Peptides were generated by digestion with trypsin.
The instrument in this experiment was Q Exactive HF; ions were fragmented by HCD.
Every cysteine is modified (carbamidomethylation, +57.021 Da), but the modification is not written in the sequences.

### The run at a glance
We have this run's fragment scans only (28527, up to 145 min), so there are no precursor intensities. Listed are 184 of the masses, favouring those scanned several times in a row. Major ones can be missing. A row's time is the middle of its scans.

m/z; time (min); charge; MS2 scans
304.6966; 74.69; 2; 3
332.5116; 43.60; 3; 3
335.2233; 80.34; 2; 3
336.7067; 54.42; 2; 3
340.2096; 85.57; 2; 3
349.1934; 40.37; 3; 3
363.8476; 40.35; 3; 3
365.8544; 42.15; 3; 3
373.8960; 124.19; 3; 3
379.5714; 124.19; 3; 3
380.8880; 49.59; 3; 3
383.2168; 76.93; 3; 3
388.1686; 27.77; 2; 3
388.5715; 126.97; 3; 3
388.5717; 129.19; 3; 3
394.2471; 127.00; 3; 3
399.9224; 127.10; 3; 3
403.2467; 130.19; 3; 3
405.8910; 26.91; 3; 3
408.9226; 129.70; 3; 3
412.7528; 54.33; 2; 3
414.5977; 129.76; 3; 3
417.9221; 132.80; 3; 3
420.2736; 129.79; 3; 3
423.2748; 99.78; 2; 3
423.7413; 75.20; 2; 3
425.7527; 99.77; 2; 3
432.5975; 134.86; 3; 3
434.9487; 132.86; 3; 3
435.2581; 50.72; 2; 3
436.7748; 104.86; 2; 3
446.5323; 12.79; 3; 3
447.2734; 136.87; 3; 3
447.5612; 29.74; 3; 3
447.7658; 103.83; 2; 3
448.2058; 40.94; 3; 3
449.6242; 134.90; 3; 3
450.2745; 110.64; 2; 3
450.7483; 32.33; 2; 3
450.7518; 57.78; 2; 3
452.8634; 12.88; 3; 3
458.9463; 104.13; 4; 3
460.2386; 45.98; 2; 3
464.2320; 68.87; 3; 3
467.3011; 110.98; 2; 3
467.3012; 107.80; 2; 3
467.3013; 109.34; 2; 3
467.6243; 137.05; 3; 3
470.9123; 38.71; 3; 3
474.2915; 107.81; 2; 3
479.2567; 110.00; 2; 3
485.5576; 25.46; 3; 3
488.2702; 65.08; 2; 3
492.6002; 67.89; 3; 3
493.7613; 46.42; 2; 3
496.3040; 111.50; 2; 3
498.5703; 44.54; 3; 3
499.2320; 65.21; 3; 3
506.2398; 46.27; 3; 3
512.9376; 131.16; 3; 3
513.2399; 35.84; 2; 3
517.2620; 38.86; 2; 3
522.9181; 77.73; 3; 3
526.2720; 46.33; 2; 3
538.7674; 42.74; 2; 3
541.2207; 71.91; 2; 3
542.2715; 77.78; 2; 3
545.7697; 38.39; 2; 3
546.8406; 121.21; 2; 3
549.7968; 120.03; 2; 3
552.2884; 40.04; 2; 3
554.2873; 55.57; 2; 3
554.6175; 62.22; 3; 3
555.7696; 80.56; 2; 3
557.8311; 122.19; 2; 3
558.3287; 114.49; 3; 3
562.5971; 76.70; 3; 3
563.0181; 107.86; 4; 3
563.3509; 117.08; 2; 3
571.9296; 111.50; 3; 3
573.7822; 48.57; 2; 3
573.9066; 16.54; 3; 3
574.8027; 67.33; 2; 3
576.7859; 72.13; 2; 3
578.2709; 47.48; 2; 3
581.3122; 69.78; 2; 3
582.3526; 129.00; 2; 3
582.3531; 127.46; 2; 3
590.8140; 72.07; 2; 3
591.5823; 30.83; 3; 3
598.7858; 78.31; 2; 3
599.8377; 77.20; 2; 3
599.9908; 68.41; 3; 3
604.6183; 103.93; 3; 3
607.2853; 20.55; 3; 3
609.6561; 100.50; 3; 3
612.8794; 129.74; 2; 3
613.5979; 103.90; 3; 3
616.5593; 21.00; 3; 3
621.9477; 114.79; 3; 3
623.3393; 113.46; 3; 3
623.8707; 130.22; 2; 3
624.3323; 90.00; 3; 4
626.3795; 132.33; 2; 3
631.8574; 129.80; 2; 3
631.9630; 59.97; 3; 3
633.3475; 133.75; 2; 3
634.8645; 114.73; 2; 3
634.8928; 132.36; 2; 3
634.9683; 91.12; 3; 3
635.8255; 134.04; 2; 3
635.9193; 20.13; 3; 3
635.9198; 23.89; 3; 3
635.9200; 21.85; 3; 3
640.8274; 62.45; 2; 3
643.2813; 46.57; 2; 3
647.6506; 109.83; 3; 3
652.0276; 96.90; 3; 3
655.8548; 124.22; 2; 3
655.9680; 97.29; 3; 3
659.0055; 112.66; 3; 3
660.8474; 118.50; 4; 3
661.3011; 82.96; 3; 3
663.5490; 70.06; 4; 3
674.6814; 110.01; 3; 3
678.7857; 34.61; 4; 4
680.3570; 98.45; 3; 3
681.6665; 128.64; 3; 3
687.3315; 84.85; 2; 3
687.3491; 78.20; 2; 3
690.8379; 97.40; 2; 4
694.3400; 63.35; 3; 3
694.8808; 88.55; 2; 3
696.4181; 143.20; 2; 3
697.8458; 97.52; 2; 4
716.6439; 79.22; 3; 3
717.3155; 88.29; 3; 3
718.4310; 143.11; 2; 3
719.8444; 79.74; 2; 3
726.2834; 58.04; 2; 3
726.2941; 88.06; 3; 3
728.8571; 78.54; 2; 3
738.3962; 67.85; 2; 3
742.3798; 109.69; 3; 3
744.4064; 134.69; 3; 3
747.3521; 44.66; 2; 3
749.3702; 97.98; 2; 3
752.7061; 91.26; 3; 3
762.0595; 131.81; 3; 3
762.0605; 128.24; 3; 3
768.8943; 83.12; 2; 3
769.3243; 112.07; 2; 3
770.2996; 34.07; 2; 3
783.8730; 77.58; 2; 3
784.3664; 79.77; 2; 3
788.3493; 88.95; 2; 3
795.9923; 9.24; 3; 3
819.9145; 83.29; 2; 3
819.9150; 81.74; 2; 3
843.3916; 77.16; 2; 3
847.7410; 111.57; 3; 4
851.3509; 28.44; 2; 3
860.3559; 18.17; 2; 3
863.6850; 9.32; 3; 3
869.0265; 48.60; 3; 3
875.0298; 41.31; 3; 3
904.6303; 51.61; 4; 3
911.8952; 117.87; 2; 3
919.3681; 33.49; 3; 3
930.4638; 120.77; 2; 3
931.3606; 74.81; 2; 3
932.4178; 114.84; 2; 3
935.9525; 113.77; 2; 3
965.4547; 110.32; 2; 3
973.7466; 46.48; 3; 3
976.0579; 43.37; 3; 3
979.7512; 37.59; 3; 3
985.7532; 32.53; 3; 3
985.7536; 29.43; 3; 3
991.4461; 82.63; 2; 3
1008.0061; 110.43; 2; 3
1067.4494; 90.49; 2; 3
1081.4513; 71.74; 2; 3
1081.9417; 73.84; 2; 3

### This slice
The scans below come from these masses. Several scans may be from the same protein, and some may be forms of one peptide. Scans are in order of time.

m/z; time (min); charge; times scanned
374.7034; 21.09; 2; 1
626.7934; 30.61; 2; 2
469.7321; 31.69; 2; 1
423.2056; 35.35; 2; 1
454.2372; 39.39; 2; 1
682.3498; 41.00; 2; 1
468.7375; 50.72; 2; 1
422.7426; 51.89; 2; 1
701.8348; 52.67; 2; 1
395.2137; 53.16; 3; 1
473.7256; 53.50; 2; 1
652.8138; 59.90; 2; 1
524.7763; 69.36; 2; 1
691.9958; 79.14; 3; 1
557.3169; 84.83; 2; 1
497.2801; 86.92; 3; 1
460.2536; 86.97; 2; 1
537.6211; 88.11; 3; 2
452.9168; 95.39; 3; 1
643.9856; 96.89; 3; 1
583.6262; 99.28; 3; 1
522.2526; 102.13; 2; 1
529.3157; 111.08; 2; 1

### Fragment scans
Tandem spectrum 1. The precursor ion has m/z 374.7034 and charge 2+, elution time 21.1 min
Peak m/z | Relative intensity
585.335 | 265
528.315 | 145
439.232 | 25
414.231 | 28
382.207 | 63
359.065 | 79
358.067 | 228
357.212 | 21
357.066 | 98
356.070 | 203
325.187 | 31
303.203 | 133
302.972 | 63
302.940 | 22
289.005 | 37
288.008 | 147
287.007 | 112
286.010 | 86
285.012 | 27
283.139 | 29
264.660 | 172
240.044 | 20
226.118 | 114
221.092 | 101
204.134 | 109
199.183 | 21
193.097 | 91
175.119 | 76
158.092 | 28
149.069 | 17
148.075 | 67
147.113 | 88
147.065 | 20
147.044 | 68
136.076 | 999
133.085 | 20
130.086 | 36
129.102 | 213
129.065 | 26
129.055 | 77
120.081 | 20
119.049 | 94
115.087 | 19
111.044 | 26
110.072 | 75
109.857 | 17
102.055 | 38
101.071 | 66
Annotation:
147.113: y1 +K
204.134: y2 +G
303.203: y3 +V
528.315: y5 +PQ
264.660: y5++
585.335: y6 +G
221.092: b2 +YG
129.102: y1-H2O
130.086: y1-NH3
414.231: y4-NH3
193.097: a2
226.118: int PQ
283.139: int GPQ
325.187: int PQV
382.207: int GPQV
101.071: immonium Q
136.076: immonium Y
Likeliest peptide: YGPQVGK
ID confidence: very high

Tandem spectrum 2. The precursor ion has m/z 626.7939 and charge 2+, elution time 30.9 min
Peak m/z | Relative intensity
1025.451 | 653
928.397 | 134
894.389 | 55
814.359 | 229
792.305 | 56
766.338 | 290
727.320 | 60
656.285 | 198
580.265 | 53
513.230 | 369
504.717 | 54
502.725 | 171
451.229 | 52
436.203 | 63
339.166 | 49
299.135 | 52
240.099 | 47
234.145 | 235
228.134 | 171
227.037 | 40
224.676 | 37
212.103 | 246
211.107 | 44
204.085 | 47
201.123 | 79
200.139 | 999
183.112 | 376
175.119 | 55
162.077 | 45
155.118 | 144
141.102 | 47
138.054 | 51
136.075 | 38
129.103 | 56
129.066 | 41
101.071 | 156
Annotation:
234.145: y2 +SK
436.203: y4 +SD
656.285: y6 +GY
727.320: y7 +A
814.359: y8 +S
928.397: y9 +N
1025.451: y10 +P
513.230: y10++
228.134: b2 +NL
129.103: y1-H2O
504.717: y10-NH3++
211.107: b2-NH3
580.265: b6-NH3
200.139: a2
101.071: int AG-CO
129.066: int AG
212.103: int PN
299.135: int PNS
136.075: immonium Y
Likeliest peptide: NLPNSAGYSDSK
ID confidence: very high

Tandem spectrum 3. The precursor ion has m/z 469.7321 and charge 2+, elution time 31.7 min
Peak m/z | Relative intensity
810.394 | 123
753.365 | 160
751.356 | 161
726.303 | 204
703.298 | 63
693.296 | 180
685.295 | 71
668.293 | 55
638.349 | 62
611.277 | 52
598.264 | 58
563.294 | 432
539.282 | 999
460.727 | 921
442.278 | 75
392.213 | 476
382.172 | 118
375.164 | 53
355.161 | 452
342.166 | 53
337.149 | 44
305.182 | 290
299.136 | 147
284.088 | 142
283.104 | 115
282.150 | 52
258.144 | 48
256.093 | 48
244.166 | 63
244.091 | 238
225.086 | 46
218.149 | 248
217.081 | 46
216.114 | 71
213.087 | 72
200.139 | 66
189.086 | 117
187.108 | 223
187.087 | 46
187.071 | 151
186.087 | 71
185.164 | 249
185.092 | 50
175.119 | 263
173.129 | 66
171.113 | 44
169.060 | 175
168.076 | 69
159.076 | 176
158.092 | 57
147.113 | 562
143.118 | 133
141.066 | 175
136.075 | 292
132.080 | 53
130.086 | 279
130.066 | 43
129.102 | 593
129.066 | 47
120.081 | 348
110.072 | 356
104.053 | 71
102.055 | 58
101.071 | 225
Annotation:
147.113: y1 +K
218.149: y2 +A
305.182: y3 +S
392.213: y4 +S
539.282: y5 +F
638.349: y6 +V
810.394: y8 +GD
186.087: b2 +QG
129.102: y1-H2O
130.086: y1-NH3
200.139: y2-H2O
168.076: b2-H2O
169.060: b2-NH3
283.104: b3-H2O
284.088: b3-NH3
382.172: b4-H2O
703.298: b7-H2O
101.071: a1
158.092: a2
460.727: parent-H2O++
141.066: int SA-H2O
159.076: int SA
120.081: immonium F
Likeliest peptide: QGDVFSSAK
ID confidence: very high

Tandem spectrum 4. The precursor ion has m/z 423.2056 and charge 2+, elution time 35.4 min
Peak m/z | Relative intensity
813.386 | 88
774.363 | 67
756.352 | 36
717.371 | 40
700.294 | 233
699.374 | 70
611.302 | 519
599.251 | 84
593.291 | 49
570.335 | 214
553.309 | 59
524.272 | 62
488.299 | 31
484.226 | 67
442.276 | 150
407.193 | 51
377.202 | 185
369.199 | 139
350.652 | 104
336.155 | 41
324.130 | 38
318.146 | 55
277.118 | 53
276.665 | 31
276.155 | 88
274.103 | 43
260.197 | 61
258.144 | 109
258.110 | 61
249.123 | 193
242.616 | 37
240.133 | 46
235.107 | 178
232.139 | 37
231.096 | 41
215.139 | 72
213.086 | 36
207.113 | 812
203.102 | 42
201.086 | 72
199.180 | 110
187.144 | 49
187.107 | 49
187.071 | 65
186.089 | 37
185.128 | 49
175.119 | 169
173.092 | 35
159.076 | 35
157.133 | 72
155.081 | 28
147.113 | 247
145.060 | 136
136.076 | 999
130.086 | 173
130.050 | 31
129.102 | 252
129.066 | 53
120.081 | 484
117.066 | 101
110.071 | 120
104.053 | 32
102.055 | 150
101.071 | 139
Annotation:
147.113: y1 +K
276.155: y2 +E
377.202: y3 +T
524.272: y4 +F
611.302: y5 +S
774.363: y6 +Y
235.107: b2 +AY
129.102: y1-H2O
130.086: y1-NH3
258.144: y2-H2O
593.291: y5-H2O
756.352: y6-H2O
207.113: a2
203.102: int TE-CO
213.086: int TE-H2O
231.096: int TE
249.123: int FT
318.146: int SFT-H2O
336.155: int SFT
102.055: immonium E
120.081: immonium F
136.076: immonium Y
Likeliest peptide: AYSFTEK
ID confidence: very high

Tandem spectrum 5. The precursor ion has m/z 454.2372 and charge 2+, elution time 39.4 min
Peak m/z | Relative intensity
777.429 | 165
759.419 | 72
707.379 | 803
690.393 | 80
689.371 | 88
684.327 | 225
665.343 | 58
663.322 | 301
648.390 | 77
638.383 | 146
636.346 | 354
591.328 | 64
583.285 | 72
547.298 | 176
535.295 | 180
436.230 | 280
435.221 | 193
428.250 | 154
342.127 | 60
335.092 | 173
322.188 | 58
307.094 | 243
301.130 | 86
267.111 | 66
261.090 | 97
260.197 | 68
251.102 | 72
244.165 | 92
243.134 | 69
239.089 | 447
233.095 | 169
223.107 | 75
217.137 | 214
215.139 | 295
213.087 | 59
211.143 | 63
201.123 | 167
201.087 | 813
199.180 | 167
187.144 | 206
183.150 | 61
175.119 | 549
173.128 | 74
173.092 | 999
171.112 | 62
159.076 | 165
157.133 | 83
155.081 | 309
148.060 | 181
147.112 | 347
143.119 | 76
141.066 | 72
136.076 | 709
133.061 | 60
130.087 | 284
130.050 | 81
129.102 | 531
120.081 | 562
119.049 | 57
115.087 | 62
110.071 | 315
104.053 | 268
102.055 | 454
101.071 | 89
Annotation:
175.119: y1 +R
322.188: y2 +F
436.230: y3 +N
535.295: y4 +V
636.346: y5 +T
707.379: y6 +A
201.087: b2 +AE
689.371: y6-H2O
173.092: a2
102.055: immonium E
120.081: immonium F
Likeliest peptide: AEATVNFR
ID confidence: very high

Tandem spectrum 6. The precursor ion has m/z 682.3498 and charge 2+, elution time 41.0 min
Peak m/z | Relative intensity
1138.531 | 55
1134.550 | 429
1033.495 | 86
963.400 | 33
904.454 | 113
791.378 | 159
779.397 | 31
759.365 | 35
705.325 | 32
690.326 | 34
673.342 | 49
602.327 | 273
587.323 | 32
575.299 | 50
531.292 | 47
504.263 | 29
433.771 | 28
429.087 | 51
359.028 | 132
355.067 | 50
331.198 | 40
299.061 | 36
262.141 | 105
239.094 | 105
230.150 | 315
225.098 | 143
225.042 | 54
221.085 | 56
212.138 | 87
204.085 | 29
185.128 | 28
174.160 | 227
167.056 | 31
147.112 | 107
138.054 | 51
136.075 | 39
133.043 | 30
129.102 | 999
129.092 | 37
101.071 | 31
Annotation:
147.112: y1 +K
262.141: y2 +D
504.263: y4 +EI
575.299: y5 +A
690.326: y6 +D
791.378: y7 +T
904.454: y8 +I
1033.495: y9 +E
1134.550: y10 +T
230.150: b2 +TK
331.198: b3 +T
129.102: y1-H2O
212.138: b2-H2O
673.342: parent-H2O++
Likeliest peptide: TKTEITDAEIDK
ID confidence: very high

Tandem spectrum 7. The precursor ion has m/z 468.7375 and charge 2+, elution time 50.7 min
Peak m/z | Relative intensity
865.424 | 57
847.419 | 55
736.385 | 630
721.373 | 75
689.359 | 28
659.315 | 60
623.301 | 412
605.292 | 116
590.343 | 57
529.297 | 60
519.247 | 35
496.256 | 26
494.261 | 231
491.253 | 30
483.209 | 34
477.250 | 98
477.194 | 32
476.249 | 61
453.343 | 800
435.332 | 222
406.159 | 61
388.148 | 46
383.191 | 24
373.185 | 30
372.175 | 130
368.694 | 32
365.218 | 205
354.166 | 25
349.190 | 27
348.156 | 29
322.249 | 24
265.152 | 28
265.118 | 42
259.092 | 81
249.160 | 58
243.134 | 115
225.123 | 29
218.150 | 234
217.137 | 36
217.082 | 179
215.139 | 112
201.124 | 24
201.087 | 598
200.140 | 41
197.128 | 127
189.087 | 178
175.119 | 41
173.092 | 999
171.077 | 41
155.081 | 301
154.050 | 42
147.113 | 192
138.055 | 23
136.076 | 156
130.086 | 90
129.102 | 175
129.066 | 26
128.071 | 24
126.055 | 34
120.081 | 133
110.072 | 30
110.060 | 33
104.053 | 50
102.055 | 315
Annotation:
147.113: y1 +K
218.150: y2 +A
365.218: y3 +F
494.261: y4 +E
623.301: y5 +E
736.385: y6 +I
368.694: y6++
865.424: y7 +E
201.087: b2 +AE
129.102: y1-H2O
130.086: y1-NH3
200.140: y2-H2O
201.124: y2-NH3
476.249: y4-H2O
605.292: y5-H2O
847.419: y7-H2O
173.092: a2
215.139: int EI-CO
225.123: int EI-H2O
243.134: int EI
259.092: int EE
348.156: int EFA
354.166: int EIE-H2O
372.175: int EIE
388.148: int EEF-H2O
406.159: int EEF
477.194: int EEFA
519.247: int IEEF
102.055: immonium E
120.081: immonium F
Likeliest peptide: AEIEEFAK
ID confidence: very high

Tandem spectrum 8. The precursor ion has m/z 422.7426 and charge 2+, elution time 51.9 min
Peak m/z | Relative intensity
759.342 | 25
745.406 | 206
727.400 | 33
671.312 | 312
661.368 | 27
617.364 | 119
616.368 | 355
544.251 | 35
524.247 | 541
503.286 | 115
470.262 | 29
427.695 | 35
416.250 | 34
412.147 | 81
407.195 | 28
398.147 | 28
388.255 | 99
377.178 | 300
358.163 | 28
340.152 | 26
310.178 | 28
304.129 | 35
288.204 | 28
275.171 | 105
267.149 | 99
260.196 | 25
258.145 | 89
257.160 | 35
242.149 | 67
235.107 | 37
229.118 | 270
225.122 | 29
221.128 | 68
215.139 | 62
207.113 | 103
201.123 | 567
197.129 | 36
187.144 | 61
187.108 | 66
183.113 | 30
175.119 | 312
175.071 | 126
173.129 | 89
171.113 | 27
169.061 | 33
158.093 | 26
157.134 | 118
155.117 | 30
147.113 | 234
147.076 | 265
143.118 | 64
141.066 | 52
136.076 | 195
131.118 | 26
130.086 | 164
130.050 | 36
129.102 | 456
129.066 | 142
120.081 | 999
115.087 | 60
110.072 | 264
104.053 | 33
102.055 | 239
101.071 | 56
Annotation:
147.113: y1 +K
275.171: y2 +Q
388.255: y3 +L
503.286: y4 +D
616.368: y5 +L
745.406: y6 +E
229.118: b2 +VE
129.102: y1-H2O
130.086: y1-NH3
257.160: y2-H2O
258.145: y2-NH3
727.400: y6-H2O
201.123: a2
340.152: int ELD-H2O
358.163: int ELD
470.262: int LDLQ
101.071: immonium Q
102.055: immonium E
Likeliest peptide: VELDLQK
ID confidence: very high

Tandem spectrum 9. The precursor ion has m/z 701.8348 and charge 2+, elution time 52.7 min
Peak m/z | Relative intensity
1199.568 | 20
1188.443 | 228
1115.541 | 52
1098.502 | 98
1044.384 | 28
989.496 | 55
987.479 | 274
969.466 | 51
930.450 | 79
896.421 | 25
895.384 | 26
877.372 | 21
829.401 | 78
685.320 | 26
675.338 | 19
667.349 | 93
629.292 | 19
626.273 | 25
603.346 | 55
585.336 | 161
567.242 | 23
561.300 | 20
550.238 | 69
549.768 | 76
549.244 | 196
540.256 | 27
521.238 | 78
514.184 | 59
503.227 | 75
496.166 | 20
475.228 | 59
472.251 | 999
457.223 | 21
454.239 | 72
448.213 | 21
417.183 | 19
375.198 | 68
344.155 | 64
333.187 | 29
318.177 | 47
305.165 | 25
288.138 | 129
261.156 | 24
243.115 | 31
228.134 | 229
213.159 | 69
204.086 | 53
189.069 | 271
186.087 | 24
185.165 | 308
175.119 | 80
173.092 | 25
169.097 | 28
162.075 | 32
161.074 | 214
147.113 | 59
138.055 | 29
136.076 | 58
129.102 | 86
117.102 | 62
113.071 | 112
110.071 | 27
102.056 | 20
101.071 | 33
Annotation:
147.113: y1 +K
261.156: y3 +GG
318.177: y4 +G
375.198: y5 +G
472.251: y6 +P
585.336: y7 +I
829.401: y9 +ED
930.450: y10 +T
987.479: y11 +G
1115.541: y12 +Q
189.069: b2 +GM
288.138: b3 +V
129.102: y1-H2O
457.223: y10-NH3++
969.466: y11-H2O
1098.502: y12-NH3
161.074: a2
186.087: int QG
228.134: int VQ
101.071: immonium Q
102.056: immonium E
162.075: a2 isotope
Likeliest peptide: GMVQGTEDIPGGGGK
ID confidence: very high

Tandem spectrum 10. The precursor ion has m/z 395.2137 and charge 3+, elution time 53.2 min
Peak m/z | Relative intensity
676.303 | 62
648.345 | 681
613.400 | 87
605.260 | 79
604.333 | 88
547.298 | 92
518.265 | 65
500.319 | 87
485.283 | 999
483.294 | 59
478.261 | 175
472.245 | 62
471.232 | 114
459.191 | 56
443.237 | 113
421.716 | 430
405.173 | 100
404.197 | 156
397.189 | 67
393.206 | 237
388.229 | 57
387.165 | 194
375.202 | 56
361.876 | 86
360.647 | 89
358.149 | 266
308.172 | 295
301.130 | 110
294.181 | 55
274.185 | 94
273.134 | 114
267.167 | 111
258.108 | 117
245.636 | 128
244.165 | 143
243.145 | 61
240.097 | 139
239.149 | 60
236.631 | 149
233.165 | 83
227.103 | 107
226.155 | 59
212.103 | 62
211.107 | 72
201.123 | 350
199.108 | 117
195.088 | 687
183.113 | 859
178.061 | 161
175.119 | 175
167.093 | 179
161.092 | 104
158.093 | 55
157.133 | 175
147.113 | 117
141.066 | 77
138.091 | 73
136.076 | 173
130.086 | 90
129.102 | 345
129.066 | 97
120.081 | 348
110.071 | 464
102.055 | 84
Annotation:
175.119: y1 +R
274.185: y2 +V
388.229: y3 +N
485.283: y4 +P
243.145: y4++
648.345: y5 +Y
393.206: y6++ +H
421.716: y7++ +G
478.261: y8++ +L
158.093: y1-NH3
211.107: b2-H2O
518.265: b5-H2O
102.055: a1
201.123: a2
308.172: int LGH
358.149: int GHY
471.232: int LGHY
110.071: immonium H
136.076: immonium Y
Likeliest peptide: EVLGHYPNVR
ID confidence: very high

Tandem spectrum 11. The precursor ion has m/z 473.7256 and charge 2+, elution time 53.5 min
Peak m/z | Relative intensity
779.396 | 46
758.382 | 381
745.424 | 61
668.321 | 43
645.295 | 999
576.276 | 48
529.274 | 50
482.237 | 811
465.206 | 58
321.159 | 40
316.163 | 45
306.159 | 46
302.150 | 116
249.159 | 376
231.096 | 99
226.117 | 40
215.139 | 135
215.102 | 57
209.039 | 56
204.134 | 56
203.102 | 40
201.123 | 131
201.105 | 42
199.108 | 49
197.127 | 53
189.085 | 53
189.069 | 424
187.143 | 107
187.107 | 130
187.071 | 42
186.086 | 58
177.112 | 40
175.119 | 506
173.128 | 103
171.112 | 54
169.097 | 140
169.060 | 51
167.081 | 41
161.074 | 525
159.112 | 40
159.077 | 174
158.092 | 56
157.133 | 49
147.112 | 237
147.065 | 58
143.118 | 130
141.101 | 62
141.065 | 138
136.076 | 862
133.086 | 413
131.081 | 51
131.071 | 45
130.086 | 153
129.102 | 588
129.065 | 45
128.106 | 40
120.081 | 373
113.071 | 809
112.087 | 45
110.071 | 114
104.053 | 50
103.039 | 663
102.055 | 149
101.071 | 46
Annotation:
175.119: y1 +R
482.237: y4 +GSY
645.295: y5 +Y
758.382: y6 +L
189.069: b2 +GM
302.150: b3 +L
158.092: y1-NH3
321.159: y2-NH3
161.074: a2
465.206: parent-NH3++
104.053: immonium M
112.087: immonium R-NH3
136.076: immonium Y
Likeliest peptide: GMLYGSYR
ID confidence: low

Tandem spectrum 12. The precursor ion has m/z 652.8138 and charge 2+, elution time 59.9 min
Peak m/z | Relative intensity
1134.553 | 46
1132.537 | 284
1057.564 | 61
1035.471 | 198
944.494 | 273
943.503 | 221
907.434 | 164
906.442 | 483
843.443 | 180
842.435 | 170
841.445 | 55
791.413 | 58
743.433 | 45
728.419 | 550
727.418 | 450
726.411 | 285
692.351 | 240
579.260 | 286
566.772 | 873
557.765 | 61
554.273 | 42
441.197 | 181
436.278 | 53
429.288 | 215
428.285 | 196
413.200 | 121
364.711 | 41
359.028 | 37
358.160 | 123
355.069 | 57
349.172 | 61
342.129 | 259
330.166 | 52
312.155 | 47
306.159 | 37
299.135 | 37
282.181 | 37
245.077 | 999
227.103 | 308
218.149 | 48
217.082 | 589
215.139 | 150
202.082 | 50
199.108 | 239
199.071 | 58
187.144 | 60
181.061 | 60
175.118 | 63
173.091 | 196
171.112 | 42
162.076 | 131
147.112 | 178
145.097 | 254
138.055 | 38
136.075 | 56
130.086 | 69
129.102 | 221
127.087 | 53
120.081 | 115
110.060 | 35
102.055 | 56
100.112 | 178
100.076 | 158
Annotation:
147.112: y1 +K
349.172: y3 +SD
579.260: y5 +TE
692.351: y6 +I
791.413: y7 +V
906.442: y8 +D
1035.471: y9 +E
1132.537: y10 +P
566.772: y10++
173.091: b2 +AT
129.102: y1-H2O
130.086: y1-NH3
557.765: y10-H2O++
145.097: a2
342.129: int PED
441.197: int PEDV
102.055: immonium E
Likeliest peptide: ATPEDVITESDK
ID confidence: very high

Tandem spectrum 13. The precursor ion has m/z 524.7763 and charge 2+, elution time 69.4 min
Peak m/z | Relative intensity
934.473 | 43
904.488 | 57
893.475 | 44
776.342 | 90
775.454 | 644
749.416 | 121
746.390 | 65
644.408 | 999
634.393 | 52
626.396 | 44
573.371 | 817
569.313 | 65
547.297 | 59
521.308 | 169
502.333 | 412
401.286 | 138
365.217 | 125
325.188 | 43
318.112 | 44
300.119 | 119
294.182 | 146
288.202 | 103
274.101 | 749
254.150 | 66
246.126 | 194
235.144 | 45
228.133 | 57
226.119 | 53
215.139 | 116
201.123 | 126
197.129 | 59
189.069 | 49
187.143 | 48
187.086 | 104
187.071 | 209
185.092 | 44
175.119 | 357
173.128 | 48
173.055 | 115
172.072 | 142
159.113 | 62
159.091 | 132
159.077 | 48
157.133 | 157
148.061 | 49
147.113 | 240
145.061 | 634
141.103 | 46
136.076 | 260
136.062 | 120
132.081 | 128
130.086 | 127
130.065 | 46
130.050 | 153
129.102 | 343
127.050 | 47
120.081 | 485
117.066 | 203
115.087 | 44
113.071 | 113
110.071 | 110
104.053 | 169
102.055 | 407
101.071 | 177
Annotation:
175.119: y1 +R
288.202: y2 +L
401.286: y3 +I
502.333: y4 +T
573.371: y5 +A
644.408: y6 +A
775.454: y7 +M
904.488: y8 +E
145.061: b2 +SG
274.101: b3 +E
626.396: y6-H2O
127.050: b2-H2O
117.066: a2
159.077: int GE-CO
187.071: int GE
187.143: int TI-CO
197.129: int TI-H2O
215.139: int TI
318.112: int GEM
102.055: immonium E
104.053: immonium M
Likeliest peptide: SGEMAATILR
ID confidence: very high

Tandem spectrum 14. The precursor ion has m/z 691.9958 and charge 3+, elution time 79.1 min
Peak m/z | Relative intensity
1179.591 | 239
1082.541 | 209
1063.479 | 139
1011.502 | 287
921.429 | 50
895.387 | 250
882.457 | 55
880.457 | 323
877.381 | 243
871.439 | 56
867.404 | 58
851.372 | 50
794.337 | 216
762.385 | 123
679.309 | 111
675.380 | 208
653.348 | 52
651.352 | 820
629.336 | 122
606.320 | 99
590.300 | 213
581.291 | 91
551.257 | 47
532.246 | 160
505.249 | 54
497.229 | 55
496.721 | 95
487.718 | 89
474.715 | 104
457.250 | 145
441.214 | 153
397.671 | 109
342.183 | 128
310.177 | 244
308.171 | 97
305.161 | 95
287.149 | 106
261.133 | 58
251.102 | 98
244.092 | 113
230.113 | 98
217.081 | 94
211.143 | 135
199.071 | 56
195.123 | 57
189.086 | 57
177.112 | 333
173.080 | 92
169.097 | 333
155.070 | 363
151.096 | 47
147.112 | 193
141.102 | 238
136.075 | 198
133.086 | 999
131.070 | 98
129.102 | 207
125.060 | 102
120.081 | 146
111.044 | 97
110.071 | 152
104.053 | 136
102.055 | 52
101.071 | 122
Annotation:
147.112: y1 +K
310.177: y2 +Y
441.214: y3 +M
651.352: y5 +PL
880.457: y7 +TQ
1011.502: y8 +M
1082.541: y9 +A
1179.591: y10 +P
590.300: y10++
308.171: b3 +LGH
551.257: b5 +NE
679.309: b6 +Q
794.337: b7 +D
397.671: b7++
895.387: b8 +T
496.721: b9++ +P
1063.479: b10 +A
532.246: b10++
129.102: y1-H2O
762.385: y6-NH3
581.291: y10-H2O++
877.381: b8-H2O
487.718: b9-H2O++
141.102: int PA-CO
169.097: int PA
189.086: int DT-CO
199.071: int DT-H2O
211.143: int PL
217.081: int DT
230.113: int TQ
244.092: int NE
342.183: int PLM
505.249: int PLMY
101.071: immonium Q
102.055: immonium E
104.053: immonium M
110.071: immonium H
136.075: immonium Y
Likeliest peptide: LGHNEQDTPAMTQPLMYK
ID confidence: very high

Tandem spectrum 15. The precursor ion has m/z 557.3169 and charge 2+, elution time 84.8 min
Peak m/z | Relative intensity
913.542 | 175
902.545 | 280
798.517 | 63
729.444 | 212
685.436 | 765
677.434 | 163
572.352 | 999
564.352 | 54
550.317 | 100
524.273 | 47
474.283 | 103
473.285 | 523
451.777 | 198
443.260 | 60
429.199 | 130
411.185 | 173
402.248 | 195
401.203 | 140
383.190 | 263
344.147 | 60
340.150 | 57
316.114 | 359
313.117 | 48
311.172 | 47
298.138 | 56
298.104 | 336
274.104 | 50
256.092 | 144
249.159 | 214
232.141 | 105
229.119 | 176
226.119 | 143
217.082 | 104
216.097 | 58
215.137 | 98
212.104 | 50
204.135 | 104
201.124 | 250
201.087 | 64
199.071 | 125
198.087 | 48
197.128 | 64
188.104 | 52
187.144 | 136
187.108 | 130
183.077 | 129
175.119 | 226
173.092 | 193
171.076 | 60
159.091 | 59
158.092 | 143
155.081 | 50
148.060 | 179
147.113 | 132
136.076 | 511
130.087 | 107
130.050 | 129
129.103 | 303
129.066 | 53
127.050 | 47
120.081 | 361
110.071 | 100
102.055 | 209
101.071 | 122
Annotation:
175.119: y1 +R
572.352: y5
685.436: y6 +L
798.517: y7 +L
913.542: y8 +D
201.087: b2 +EA
316.114: b3 +D
429.199: b4 +L
158.092: y1-NH3
183.077: b2-H2O
298.104: b3-H2O
411.185: b4-H2O
524.273: b5-H2O
102.055: a1
173.092: a2
401.203: a4
101.071: immonium Q
Likeliest peptide: EADLLIVGQR
ID confidence: high

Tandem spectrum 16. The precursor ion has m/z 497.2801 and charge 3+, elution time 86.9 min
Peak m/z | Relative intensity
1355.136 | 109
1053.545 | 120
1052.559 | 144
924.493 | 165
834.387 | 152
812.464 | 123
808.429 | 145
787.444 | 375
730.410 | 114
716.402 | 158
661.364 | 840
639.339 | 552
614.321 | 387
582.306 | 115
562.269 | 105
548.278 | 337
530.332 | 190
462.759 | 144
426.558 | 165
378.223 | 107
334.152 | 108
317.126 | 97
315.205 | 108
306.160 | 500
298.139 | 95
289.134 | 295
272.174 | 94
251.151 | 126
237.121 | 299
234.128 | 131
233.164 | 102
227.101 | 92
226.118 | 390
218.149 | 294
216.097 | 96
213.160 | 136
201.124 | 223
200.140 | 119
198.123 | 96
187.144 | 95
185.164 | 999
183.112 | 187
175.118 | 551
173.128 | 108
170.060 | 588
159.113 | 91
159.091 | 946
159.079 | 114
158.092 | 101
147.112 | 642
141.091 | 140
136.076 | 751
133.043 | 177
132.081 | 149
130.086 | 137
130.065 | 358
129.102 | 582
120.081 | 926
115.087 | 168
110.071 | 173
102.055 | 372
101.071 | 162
Annotation:
175.118: y1 +R
530.332: y4 +ILE
716.402: y5 +W
787.444: y6 +A
924.493: y7 +H
462.759: y7++
1052.559: y8 +Q
639.339: y10++ +PQ
213.160: b2 +IV
158.092: y1-NH3
582.306: y9-NH3++
185.164: a2
562.269: int PQQHA
101.071: immonium Q
102.055: immonium E
110.071: immonium H
159.091: immonium W
Likeliest peptide: IVPQQHAWILER
ID confidence: very high

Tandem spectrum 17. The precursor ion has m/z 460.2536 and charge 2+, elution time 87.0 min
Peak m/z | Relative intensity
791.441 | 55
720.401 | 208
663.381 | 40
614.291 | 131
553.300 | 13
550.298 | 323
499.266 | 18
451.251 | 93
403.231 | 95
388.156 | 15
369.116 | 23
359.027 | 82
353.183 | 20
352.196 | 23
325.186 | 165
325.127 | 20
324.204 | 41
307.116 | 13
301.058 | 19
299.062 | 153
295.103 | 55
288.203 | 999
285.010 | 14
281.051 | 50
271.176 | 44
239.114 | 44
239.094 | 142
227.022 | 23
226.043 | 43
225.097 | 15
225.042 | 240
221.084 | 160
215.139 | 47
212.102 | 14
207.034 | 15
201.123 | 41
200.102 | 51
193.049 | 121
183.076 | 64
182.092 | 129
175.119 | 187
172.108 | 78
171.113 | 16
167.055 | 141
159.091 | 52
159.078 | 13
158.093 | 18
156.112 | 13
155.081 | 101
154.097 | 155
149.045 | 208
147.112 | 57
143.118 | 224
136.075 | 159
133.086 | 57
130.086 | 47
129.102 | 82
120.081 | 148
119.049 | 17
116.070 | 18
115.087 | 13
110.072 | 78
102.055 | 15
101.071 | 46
Annotation:
175.119: y1 +R
288.203: y2 +I
403.231: y3 +D
550.298: y4 +F
663.381: y5 +I
720.401: y6 +G
791.441: y7 +A
200.102: b2 +QA
158.093: y1-NH3
271.176: y2-NH3
182.092: b2-H2O
183.076: b2-NH3
239.114: b3-H2O
352.196: b4-H2O
353.183: b4-NH3
499.266: b5-H2O
614.291: b6-H2O
101.071: a1
172.108: a2
451.251: parent-H2O++
143.118: int GI-CO
171.113: int GI
120.081: immonium F
Likeliest peptide: QAGIFDIR
ID confidence: very high

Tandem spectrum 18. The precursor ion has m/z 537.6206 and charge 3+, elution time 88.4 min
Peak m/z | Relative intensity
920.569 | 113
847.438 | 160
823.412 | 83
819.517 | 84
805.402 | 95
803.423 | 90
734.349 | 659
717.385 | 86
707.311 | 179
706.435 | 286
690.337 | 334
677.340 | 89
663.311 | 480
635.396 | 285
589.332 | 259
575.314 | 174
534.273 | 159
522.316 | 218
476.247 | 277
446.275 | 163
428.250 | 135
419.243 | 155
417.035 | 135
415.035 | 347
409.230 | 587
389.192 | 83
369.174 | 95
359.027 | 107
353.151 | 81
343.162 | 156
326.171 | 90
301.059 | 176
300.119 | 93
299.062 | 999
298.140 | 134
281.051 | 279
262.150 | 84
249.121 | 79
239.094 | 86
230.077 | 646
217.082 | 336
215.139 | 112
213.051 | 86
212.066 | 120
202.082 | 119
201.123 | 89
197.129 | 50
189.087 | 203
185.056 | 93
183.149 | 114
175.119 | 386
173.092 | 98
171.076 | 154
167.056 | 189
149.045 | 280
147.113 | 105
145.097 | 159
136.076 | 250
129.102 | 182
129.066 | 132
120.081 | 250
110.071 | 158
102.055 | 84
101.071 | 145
Annotation:
175.119: y1 +R
409.230: y3 +PH
522.316: y4 +L
635.396: y5 +L
706.435: y6 +A
819.517: y7 +L
920.569: y8 +T
217.082: b2 +TD
300.119: b3-H2O
189.087: a2
110.071: immonium H
Likeliest peptide: TDTASSGATLALLPHR
ID confidence: very high
Another precursor seems to contribute: YGHSYVPLDEALSR [z=3] - y2 262.150, y4 446.275, y5 575.314, y6 690.337, b6 707.311, y7 803.423

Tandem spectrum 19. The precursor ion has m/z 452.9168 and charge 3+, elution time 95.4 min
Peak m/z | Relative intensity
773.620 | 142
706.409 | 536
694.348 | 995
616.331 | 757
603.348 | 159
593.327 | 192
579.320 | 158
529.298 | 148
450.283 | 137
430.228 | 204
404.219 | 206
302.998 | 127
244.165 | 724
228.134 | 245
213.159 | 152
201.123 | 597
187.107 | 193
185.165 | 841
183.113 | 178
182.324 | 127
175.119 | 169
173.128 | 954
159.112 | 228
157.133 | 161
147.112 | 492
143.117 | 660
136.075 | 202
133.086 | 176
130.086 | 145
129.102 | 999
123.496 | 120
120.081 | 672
Annotation:
147.112: y1 +K
244.165: y2 +P
430.228: y4 +DA
529.298: y5 +V
616.331: y6 +S
228.134: b2 +IN
129.102: y1-H2O
130.086: y1-NH3
Likeliest peptide: INVVDSLSVDAPK
ID confidence: very high

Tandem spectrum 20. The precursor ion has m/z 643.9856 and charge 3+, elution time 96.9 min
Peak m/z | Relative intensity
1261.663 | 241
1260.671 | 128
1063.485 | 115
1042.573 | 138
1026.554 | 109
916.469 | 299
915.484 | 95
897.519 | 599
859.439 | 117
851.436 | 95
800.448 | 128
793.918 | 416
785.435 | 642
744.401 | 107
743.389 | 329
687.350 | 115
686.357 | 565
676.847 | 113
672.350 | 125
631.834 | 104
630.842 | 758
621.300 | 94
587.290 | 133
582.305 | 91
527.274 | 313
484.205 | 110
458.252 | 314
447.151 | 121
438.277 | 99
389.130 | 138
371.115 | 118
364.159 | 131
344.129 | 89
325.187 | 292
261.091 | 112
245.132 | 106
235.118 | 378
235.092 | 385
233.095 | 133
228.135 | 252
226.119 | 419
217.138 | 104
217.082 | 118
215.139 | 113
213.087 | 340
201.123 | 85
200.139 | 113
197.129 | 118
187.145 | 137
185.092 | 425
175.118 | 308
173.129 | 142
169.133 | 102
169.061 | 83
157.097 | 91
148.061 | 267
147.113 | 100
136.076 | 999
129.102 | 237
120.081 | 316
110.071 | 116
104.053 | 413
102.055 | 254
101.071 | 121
Annotation:
175.118: y1 +R
800.448: y7
897.519: y8 +P
1026.554: y9 +E
582.305: y10++ +H
1260.671: y11 +P
630.842: y11++
743.389: y13++ +PQ
793.918: y14++ +T
859.439: y15++ +M
213.087: b2 +DP
344.129: b3 +M
686.357: y12-NH3++
185.092: a2
364.159: int PHE
101.071: immonium Q
102.055: immonium E
104.053: immonium M
110.071: immonium H
Likeliest peptide: DPMTPQPHEPDINALVR
ID confidence: very high

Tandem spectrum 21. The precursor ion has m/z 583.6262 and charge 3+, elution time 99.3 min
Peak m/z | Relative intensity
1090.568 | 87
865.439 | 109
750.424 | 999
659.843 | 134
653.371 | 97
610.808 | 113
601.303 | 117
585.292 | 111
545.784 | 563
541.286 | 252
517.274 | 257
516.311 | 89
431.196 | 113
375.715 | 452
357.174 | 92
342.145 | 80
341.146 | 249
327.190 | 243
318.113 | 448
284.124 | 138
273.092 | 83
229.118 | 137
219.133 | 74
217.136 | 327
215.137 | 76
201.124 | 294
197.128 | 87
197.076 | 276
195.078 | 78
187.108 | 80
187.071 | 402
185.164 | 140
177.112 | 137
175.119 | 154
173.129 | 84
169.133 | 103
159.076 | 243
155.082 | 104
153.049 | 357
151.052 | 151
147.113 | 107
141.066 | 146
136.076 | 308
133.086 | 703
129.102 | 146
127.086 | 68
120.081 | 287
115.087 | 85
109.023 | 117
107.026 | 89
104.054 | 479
Annotation:
175.119: y1 +R
516.311: y4 +DIL
653.371: y5 +H
327.190: y5++
750.424: y6 +P
375.715: y6++
865.439: y7 +D
517.274: y9++ +PA
1090.568: y10 +G
545.784: y10++
659.843: y12++ +VE
187.071: b2 +GE
318.113: b3 +M
431.196: b4 +I
601.303: y11-H2O++
159.076: a2
127.086: int GP-CO
155.082: int GP
201.124: int VE-CO
229.118: int VE
284.124: int EGP
341.146: int GPAD
104.054: immonium M
Likeliest peptide: GEMIVEGPADPHDILR
ID confidence: very high

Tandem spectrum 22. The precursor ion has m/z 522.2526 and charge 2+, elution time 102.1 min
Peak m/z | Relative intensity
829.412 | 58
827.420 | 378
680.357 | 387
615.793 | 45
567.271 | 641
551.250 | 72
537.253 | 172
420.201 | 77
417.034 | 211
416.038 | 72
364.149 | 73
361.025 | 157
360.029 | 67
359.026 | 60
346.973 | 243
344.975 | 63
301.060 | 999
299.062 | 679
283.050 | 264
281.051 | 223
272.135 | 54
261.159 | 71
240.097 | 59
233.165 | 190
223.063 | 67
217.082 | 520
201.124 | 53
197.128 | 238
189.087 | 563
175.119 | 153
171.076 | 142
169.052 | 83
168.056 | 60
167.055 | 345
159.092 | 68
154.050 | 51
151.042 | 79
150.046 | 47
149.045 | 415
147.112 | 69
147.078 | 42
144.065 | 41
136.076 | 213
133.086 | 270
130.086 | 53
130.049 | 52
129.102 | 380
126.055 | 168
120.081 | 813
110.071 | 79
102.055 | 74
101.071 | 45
Annotation:
175.119: y1 +R
420.201: y3 +MN
567.271: y4 +F
680.357: y5 +L
827.420: y6 +F
217.082: b2 +SE
364.149: b3 +F
272.135: y2-NH3
189.087: a2
102.055: immonium E
120.081: immonium F
Likeliest peptide: SEFLFMNR
ID confidence: very high

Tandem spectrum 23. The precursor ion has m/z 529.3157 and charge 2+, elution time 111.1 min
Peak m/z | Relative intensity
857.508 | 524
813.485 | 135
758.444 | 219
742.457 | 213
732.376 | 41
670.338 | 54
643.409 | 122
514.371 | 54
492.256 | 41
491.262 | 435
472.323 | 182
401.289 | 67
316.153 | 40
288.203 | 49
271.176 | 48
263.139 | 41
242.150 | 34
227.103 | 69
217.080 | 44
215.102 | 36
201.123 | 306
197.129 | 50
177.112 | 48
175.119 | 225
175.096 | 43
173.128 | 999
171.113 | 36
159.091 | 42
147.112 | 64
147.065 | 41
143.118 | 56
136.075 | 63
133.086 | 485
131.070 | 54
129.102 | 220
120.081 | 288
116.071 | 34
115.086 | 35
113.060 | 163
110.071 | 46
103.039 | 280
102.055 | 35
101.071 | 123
Annotation:
175.119: y1 +R
288.203: y2 +I
401.289: y3 +L
514.371: y4 +L
643.409: y5 +E
758.444: y6 +D
857.508: y7 +V
201.123: b2 +TV
271.176: y2-NH3
173.128: a2
215.102: int VD
102.055: immonium E
Likeliest peptide: TVVDELLIR
ID confidence: very high

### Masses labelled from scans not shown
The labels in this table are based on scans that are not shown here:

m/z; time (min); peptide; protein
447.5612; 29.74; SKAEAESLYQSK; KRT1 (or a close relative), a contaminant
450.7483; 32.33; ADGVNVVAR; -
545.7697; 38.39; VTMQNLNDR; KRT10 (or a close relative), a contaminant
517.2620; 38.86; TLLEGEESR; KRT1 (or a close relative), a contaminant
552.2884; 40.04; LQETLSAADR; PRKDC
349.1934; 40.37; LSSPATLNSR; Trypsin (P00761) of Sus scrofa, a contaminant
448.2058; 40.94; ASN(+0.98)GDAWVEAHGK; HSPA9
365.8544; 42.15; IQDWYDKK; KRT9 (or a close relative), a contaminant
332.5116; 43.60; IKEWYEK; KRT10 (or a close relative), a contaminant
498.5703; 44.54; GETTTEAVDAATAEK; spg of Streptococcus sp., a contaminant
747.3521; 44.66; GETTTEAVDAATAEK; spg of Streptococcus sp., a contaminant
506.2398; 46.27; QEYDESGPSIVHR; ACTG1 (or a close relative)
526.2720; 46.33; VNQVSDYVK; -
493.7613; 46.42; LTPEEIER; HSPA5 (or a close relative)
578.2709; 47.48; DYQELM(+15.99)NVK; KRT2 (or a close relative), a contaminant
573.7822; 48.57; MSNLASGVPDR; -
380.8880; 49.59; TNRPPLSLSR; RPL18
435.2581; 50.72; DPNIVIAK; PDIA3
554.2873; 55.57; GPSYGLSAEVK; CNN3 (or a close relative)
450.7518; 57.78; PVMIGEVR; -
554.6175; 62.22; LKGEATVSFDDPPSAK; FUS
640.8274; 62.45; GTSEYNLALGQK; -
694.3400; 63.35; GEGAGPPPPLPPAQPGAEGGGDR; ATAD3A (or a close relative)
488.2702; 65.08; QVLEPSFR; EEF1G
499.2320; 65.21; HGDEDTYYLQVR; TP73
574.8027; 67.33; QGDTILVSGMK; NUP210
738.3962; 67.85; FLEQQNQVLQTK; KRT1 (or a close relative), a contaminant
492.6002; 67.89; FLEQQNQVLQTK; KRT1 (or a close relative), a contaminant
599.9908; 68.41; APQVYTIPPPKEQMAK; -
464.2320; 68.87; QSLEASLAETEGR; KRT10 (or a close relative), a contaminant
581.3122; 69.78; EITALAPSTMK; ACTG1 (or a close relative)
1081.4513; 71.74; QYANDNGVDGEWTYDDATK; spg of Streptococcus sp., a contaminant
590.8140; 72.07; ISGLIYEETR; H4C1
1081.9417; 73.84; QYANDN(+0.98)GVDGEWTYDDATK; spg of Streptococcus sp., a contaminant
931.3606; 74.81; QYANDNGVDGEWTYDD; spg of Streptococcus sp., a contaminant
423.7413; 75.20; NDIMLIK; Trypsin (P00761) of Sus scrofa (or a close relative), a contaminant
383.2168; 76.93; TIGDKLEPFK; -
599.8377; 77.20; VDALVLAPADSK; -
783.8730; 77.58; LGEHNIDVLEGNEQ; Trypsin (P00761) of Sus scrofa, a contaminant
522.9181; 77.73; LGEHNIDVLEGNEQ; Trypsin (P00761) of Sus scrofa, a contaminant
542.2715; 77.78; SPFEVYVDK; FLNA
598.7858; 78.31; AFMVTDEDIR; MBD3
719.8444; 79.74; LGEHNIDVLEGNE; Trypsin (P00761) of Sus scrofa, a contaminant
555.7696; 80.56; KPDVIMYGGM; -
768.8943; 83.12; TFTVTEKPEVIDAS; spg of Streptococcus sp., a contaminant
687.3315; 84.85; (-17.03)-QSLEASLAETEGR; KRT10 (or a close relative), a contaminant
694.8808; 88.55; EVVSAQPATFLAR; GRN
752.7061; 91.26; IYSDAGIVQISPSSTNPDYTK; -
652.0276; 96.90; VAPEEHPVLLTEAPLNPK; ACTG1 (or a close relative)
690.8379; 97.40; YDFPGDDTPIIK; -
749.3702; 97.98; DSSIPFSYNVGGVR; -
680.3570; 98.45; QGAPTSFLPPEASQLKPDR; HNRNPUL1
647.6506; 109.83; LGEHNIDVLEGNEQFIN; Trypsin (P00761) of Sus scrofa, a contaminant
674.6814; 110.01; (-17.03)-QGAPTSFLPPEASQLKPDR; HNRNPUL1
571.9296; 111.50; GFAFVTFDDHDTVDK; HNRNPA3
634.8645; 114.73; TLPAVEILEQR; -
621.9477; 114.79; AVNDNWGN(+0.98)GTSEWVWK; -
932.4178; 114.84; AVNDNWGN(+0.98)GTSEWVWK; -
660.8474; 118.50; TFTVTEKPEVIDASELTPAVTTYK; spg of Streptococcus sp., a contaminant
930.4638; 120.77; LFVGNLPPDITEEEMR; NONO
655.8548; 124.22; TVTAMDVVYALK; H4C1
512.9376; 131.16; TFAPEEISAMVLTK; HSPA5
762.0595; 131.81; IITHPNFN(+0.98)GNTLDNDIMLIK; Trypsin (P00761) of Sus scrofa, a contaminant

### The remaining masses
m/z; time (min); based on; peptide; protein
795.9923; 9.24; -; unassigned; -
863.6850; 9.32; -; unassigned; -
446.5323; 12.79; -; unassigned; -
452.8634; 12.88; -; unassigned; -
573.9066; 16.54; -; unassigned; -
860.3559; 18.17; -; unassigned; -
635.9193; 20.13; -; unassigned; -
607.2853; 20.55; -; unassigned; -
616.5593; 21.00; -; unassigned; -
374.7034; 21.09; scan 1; YGPQVGK; -
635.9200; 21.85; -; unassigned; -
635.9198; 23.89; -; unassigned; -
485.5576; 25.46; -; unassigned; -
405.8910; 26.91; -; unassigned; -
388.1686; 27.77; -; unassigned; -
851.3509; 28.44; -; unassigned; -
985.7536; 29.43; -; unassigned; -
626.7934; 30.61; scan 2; NLPNSAGYSDSK; -
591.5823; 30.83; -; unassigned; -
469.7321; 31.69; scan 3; QGDVFSSAK; -
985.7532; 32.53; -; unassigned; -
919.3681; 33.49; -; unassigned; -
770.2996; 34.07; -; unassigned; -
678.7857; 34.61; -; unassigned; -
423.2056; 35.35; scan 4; AYSFTEK; -
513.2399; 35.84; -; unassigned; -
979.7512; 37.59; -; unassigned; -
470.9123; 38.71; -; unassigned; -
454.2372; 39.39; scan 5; AEATVNFR; -
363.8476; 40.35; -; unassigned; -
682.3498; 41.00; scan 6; TKTEITDAEIDK; -
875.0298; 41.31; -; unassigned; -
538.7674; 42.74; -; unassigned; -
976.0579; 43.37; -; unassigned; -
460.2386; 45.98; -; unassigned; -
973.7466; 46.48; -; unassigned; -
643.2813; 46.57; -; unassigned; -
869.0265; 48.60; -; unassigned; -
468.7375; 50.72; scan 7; AEIEEFAK; -
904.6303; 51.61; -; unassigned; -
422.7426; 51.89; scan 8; VELDLQK; -
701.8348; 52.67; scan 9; GMVQGTEDIPGGGGK; -
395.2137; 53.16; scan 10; EVLGHYPNVR; -
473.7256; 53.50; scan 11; GMLYGSYR (uncertain); -
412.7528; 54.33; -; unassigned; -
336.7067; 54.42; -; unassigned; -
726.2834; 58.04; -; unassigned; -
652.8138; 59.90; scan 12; ATPEDVITESDK; -
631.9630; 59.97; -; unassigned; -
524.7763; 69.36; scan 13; SGEMAATILR; -
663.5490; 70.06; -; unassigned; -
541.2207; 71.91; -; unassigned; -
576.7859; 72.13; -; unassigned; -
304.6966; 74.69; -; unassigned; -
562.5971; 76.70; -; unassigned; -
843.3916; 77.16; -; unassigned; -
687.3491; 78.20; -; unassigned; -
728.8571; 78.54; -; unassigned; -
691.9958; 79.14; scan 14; LGHNEQDTPAMTQPLMYK; -
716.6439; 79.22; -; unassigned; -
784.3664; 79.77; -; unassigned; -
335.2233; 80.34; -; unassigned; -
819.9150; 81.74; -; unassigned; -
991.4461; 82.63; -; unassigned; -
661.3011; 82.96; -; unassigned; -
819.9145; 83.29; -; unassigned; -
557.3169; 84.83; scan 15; EADLLIVGQR; -
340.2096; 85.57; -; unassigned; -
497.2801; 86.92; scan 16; IVPQQHAWILER; -
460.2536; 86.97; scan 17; QAGIFDIR; -
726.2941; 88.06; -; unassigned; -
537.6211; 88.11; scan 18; TDTASSGATLALLPHR; -
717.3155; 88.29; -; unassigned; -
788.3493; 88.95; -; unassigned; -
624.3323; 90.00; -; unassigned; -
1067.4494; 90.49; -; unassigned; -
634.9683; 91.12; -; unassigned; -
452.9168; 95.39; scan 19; INVVDSLSVDAPK; -
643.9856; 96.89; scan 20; DPMTPQPHEPDINALVR; -
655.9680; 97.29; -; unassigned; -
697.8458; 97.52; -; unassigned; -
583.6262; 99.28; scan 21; GEMIVEGPADPHDILR; -
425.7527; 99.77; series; likely a PEG-type polymer or detergent, one of a series with steps of C2H4O; -
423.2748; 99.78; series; likely a PEG-type polymer or detergent, one of a series with steps of C2H4O; -
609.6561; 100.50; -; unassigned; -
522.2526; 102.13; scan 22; SEFLFMNR; -
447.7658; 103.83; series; likely a PEG-type polymer or detergent, one of a series with steps of C2H4O; -
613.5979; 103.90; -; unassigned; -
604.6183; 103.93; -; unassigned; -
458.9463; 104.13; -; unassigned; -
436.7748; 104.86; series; likely a PEG-type polymer or detergent, one of a series with steps of C2H4O; -
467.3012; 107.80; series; likely a PEG-type polymer or detergent, one of a series with steps of C2H4O; -
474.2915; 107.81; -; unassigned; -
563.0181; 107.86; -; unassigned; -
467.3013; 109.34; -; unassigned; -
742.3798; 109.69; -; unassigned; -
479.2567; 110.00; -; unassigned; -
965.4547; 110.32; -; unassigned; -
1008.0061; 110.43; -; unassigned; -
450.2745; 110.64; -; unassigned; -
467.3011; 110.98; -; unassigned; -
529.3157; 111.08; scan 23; TVVDELLIR; -
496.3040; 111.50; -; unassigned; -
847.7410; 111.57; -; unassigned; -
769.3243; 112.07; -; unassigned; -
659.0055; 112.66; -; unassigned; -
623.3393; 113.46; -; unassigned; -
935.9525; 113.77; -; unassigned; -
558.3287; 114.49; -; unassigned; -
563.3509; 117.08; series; likely a PEG-type polymer or detergent, one of a series with steps of C2H4O; -
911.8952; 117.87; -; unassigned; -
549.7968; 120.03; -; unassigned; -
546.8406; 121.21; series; likely a PEG-type polymer or detergent, one of a series with steps of C2H4O; -
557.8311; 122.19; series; likely a PEG-type polymer or detergent, one of a series with steps of C2H4O; -
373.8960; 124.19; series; likely a PEG-type polymer or detergent, one of a series with steps of C2H4O; -
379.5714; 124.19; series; likely a PEG-type polymer or detergent, one of a series with steps of C2H4O; -
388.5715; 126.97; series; likely a PEG-type polymer or detergent, one of a series with steps of C2H4O; -
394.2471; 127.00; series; likely a PEG-type polymer or detergent, one of a series with steps of C2H4O; -
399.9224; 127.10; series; likely a PEG-type polymer or detergent, one of a series with steps of C2H4O; -
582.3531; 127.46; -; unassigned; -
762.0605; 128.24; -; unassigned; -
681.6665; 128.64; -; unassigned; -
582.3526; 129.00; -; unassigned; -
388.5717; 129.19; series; likely a PEG-type polymer or detergent, one of a series with steps of C2H4O; -
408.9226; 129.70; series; likely a PEG-type polymer or detergent, one of a series with steps of C2H4O; -
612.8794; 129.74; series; likely a PEG-type polymer or detergent, one of a series with steps of C2H4O; -
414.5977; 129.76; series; likely a PEG-type polymer or detergent, one of a series with steps of C2H4O; -
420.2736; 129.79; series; likely a PEG-type polymer or detergent, one of a series with steps of C2H4O; -
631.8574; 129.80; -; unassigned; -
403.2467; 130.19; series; likely a PEG-type polymer or detergent, one of a series with steps of C2H4O; -
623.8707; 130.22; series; likely a PEG-type polymer or detergent, one of a series with steps of C2H4O; -
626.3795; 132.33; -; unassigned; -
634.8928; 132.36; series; likely a PEG-type polymer or detergent, one of a series with steps of C2H4O; -
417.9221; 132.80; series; likely a PEG-type polymer or detergent, one of a series with steps of C2H4O; -
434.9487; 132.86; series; likely a PEG-type polymer or detergent, one of a series with steps of C2H4O; -
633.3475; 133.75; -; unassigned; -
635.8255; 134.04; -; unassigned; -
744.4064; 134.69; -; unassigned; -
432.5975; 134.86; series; likely a PEG-type polymer or detergent, one of a series with steps of C2H4O; -
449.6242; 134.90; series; likely a PEG-type polymer or detergent, one of a series with steps of C2H4O; -
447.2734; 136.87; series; likely a PEG-type polymer or detergent, one of a series with steps of C2H4O; -
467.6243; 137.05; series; likely a PEG-type polymer or detergent, one of a series with steps of C2H4O; -
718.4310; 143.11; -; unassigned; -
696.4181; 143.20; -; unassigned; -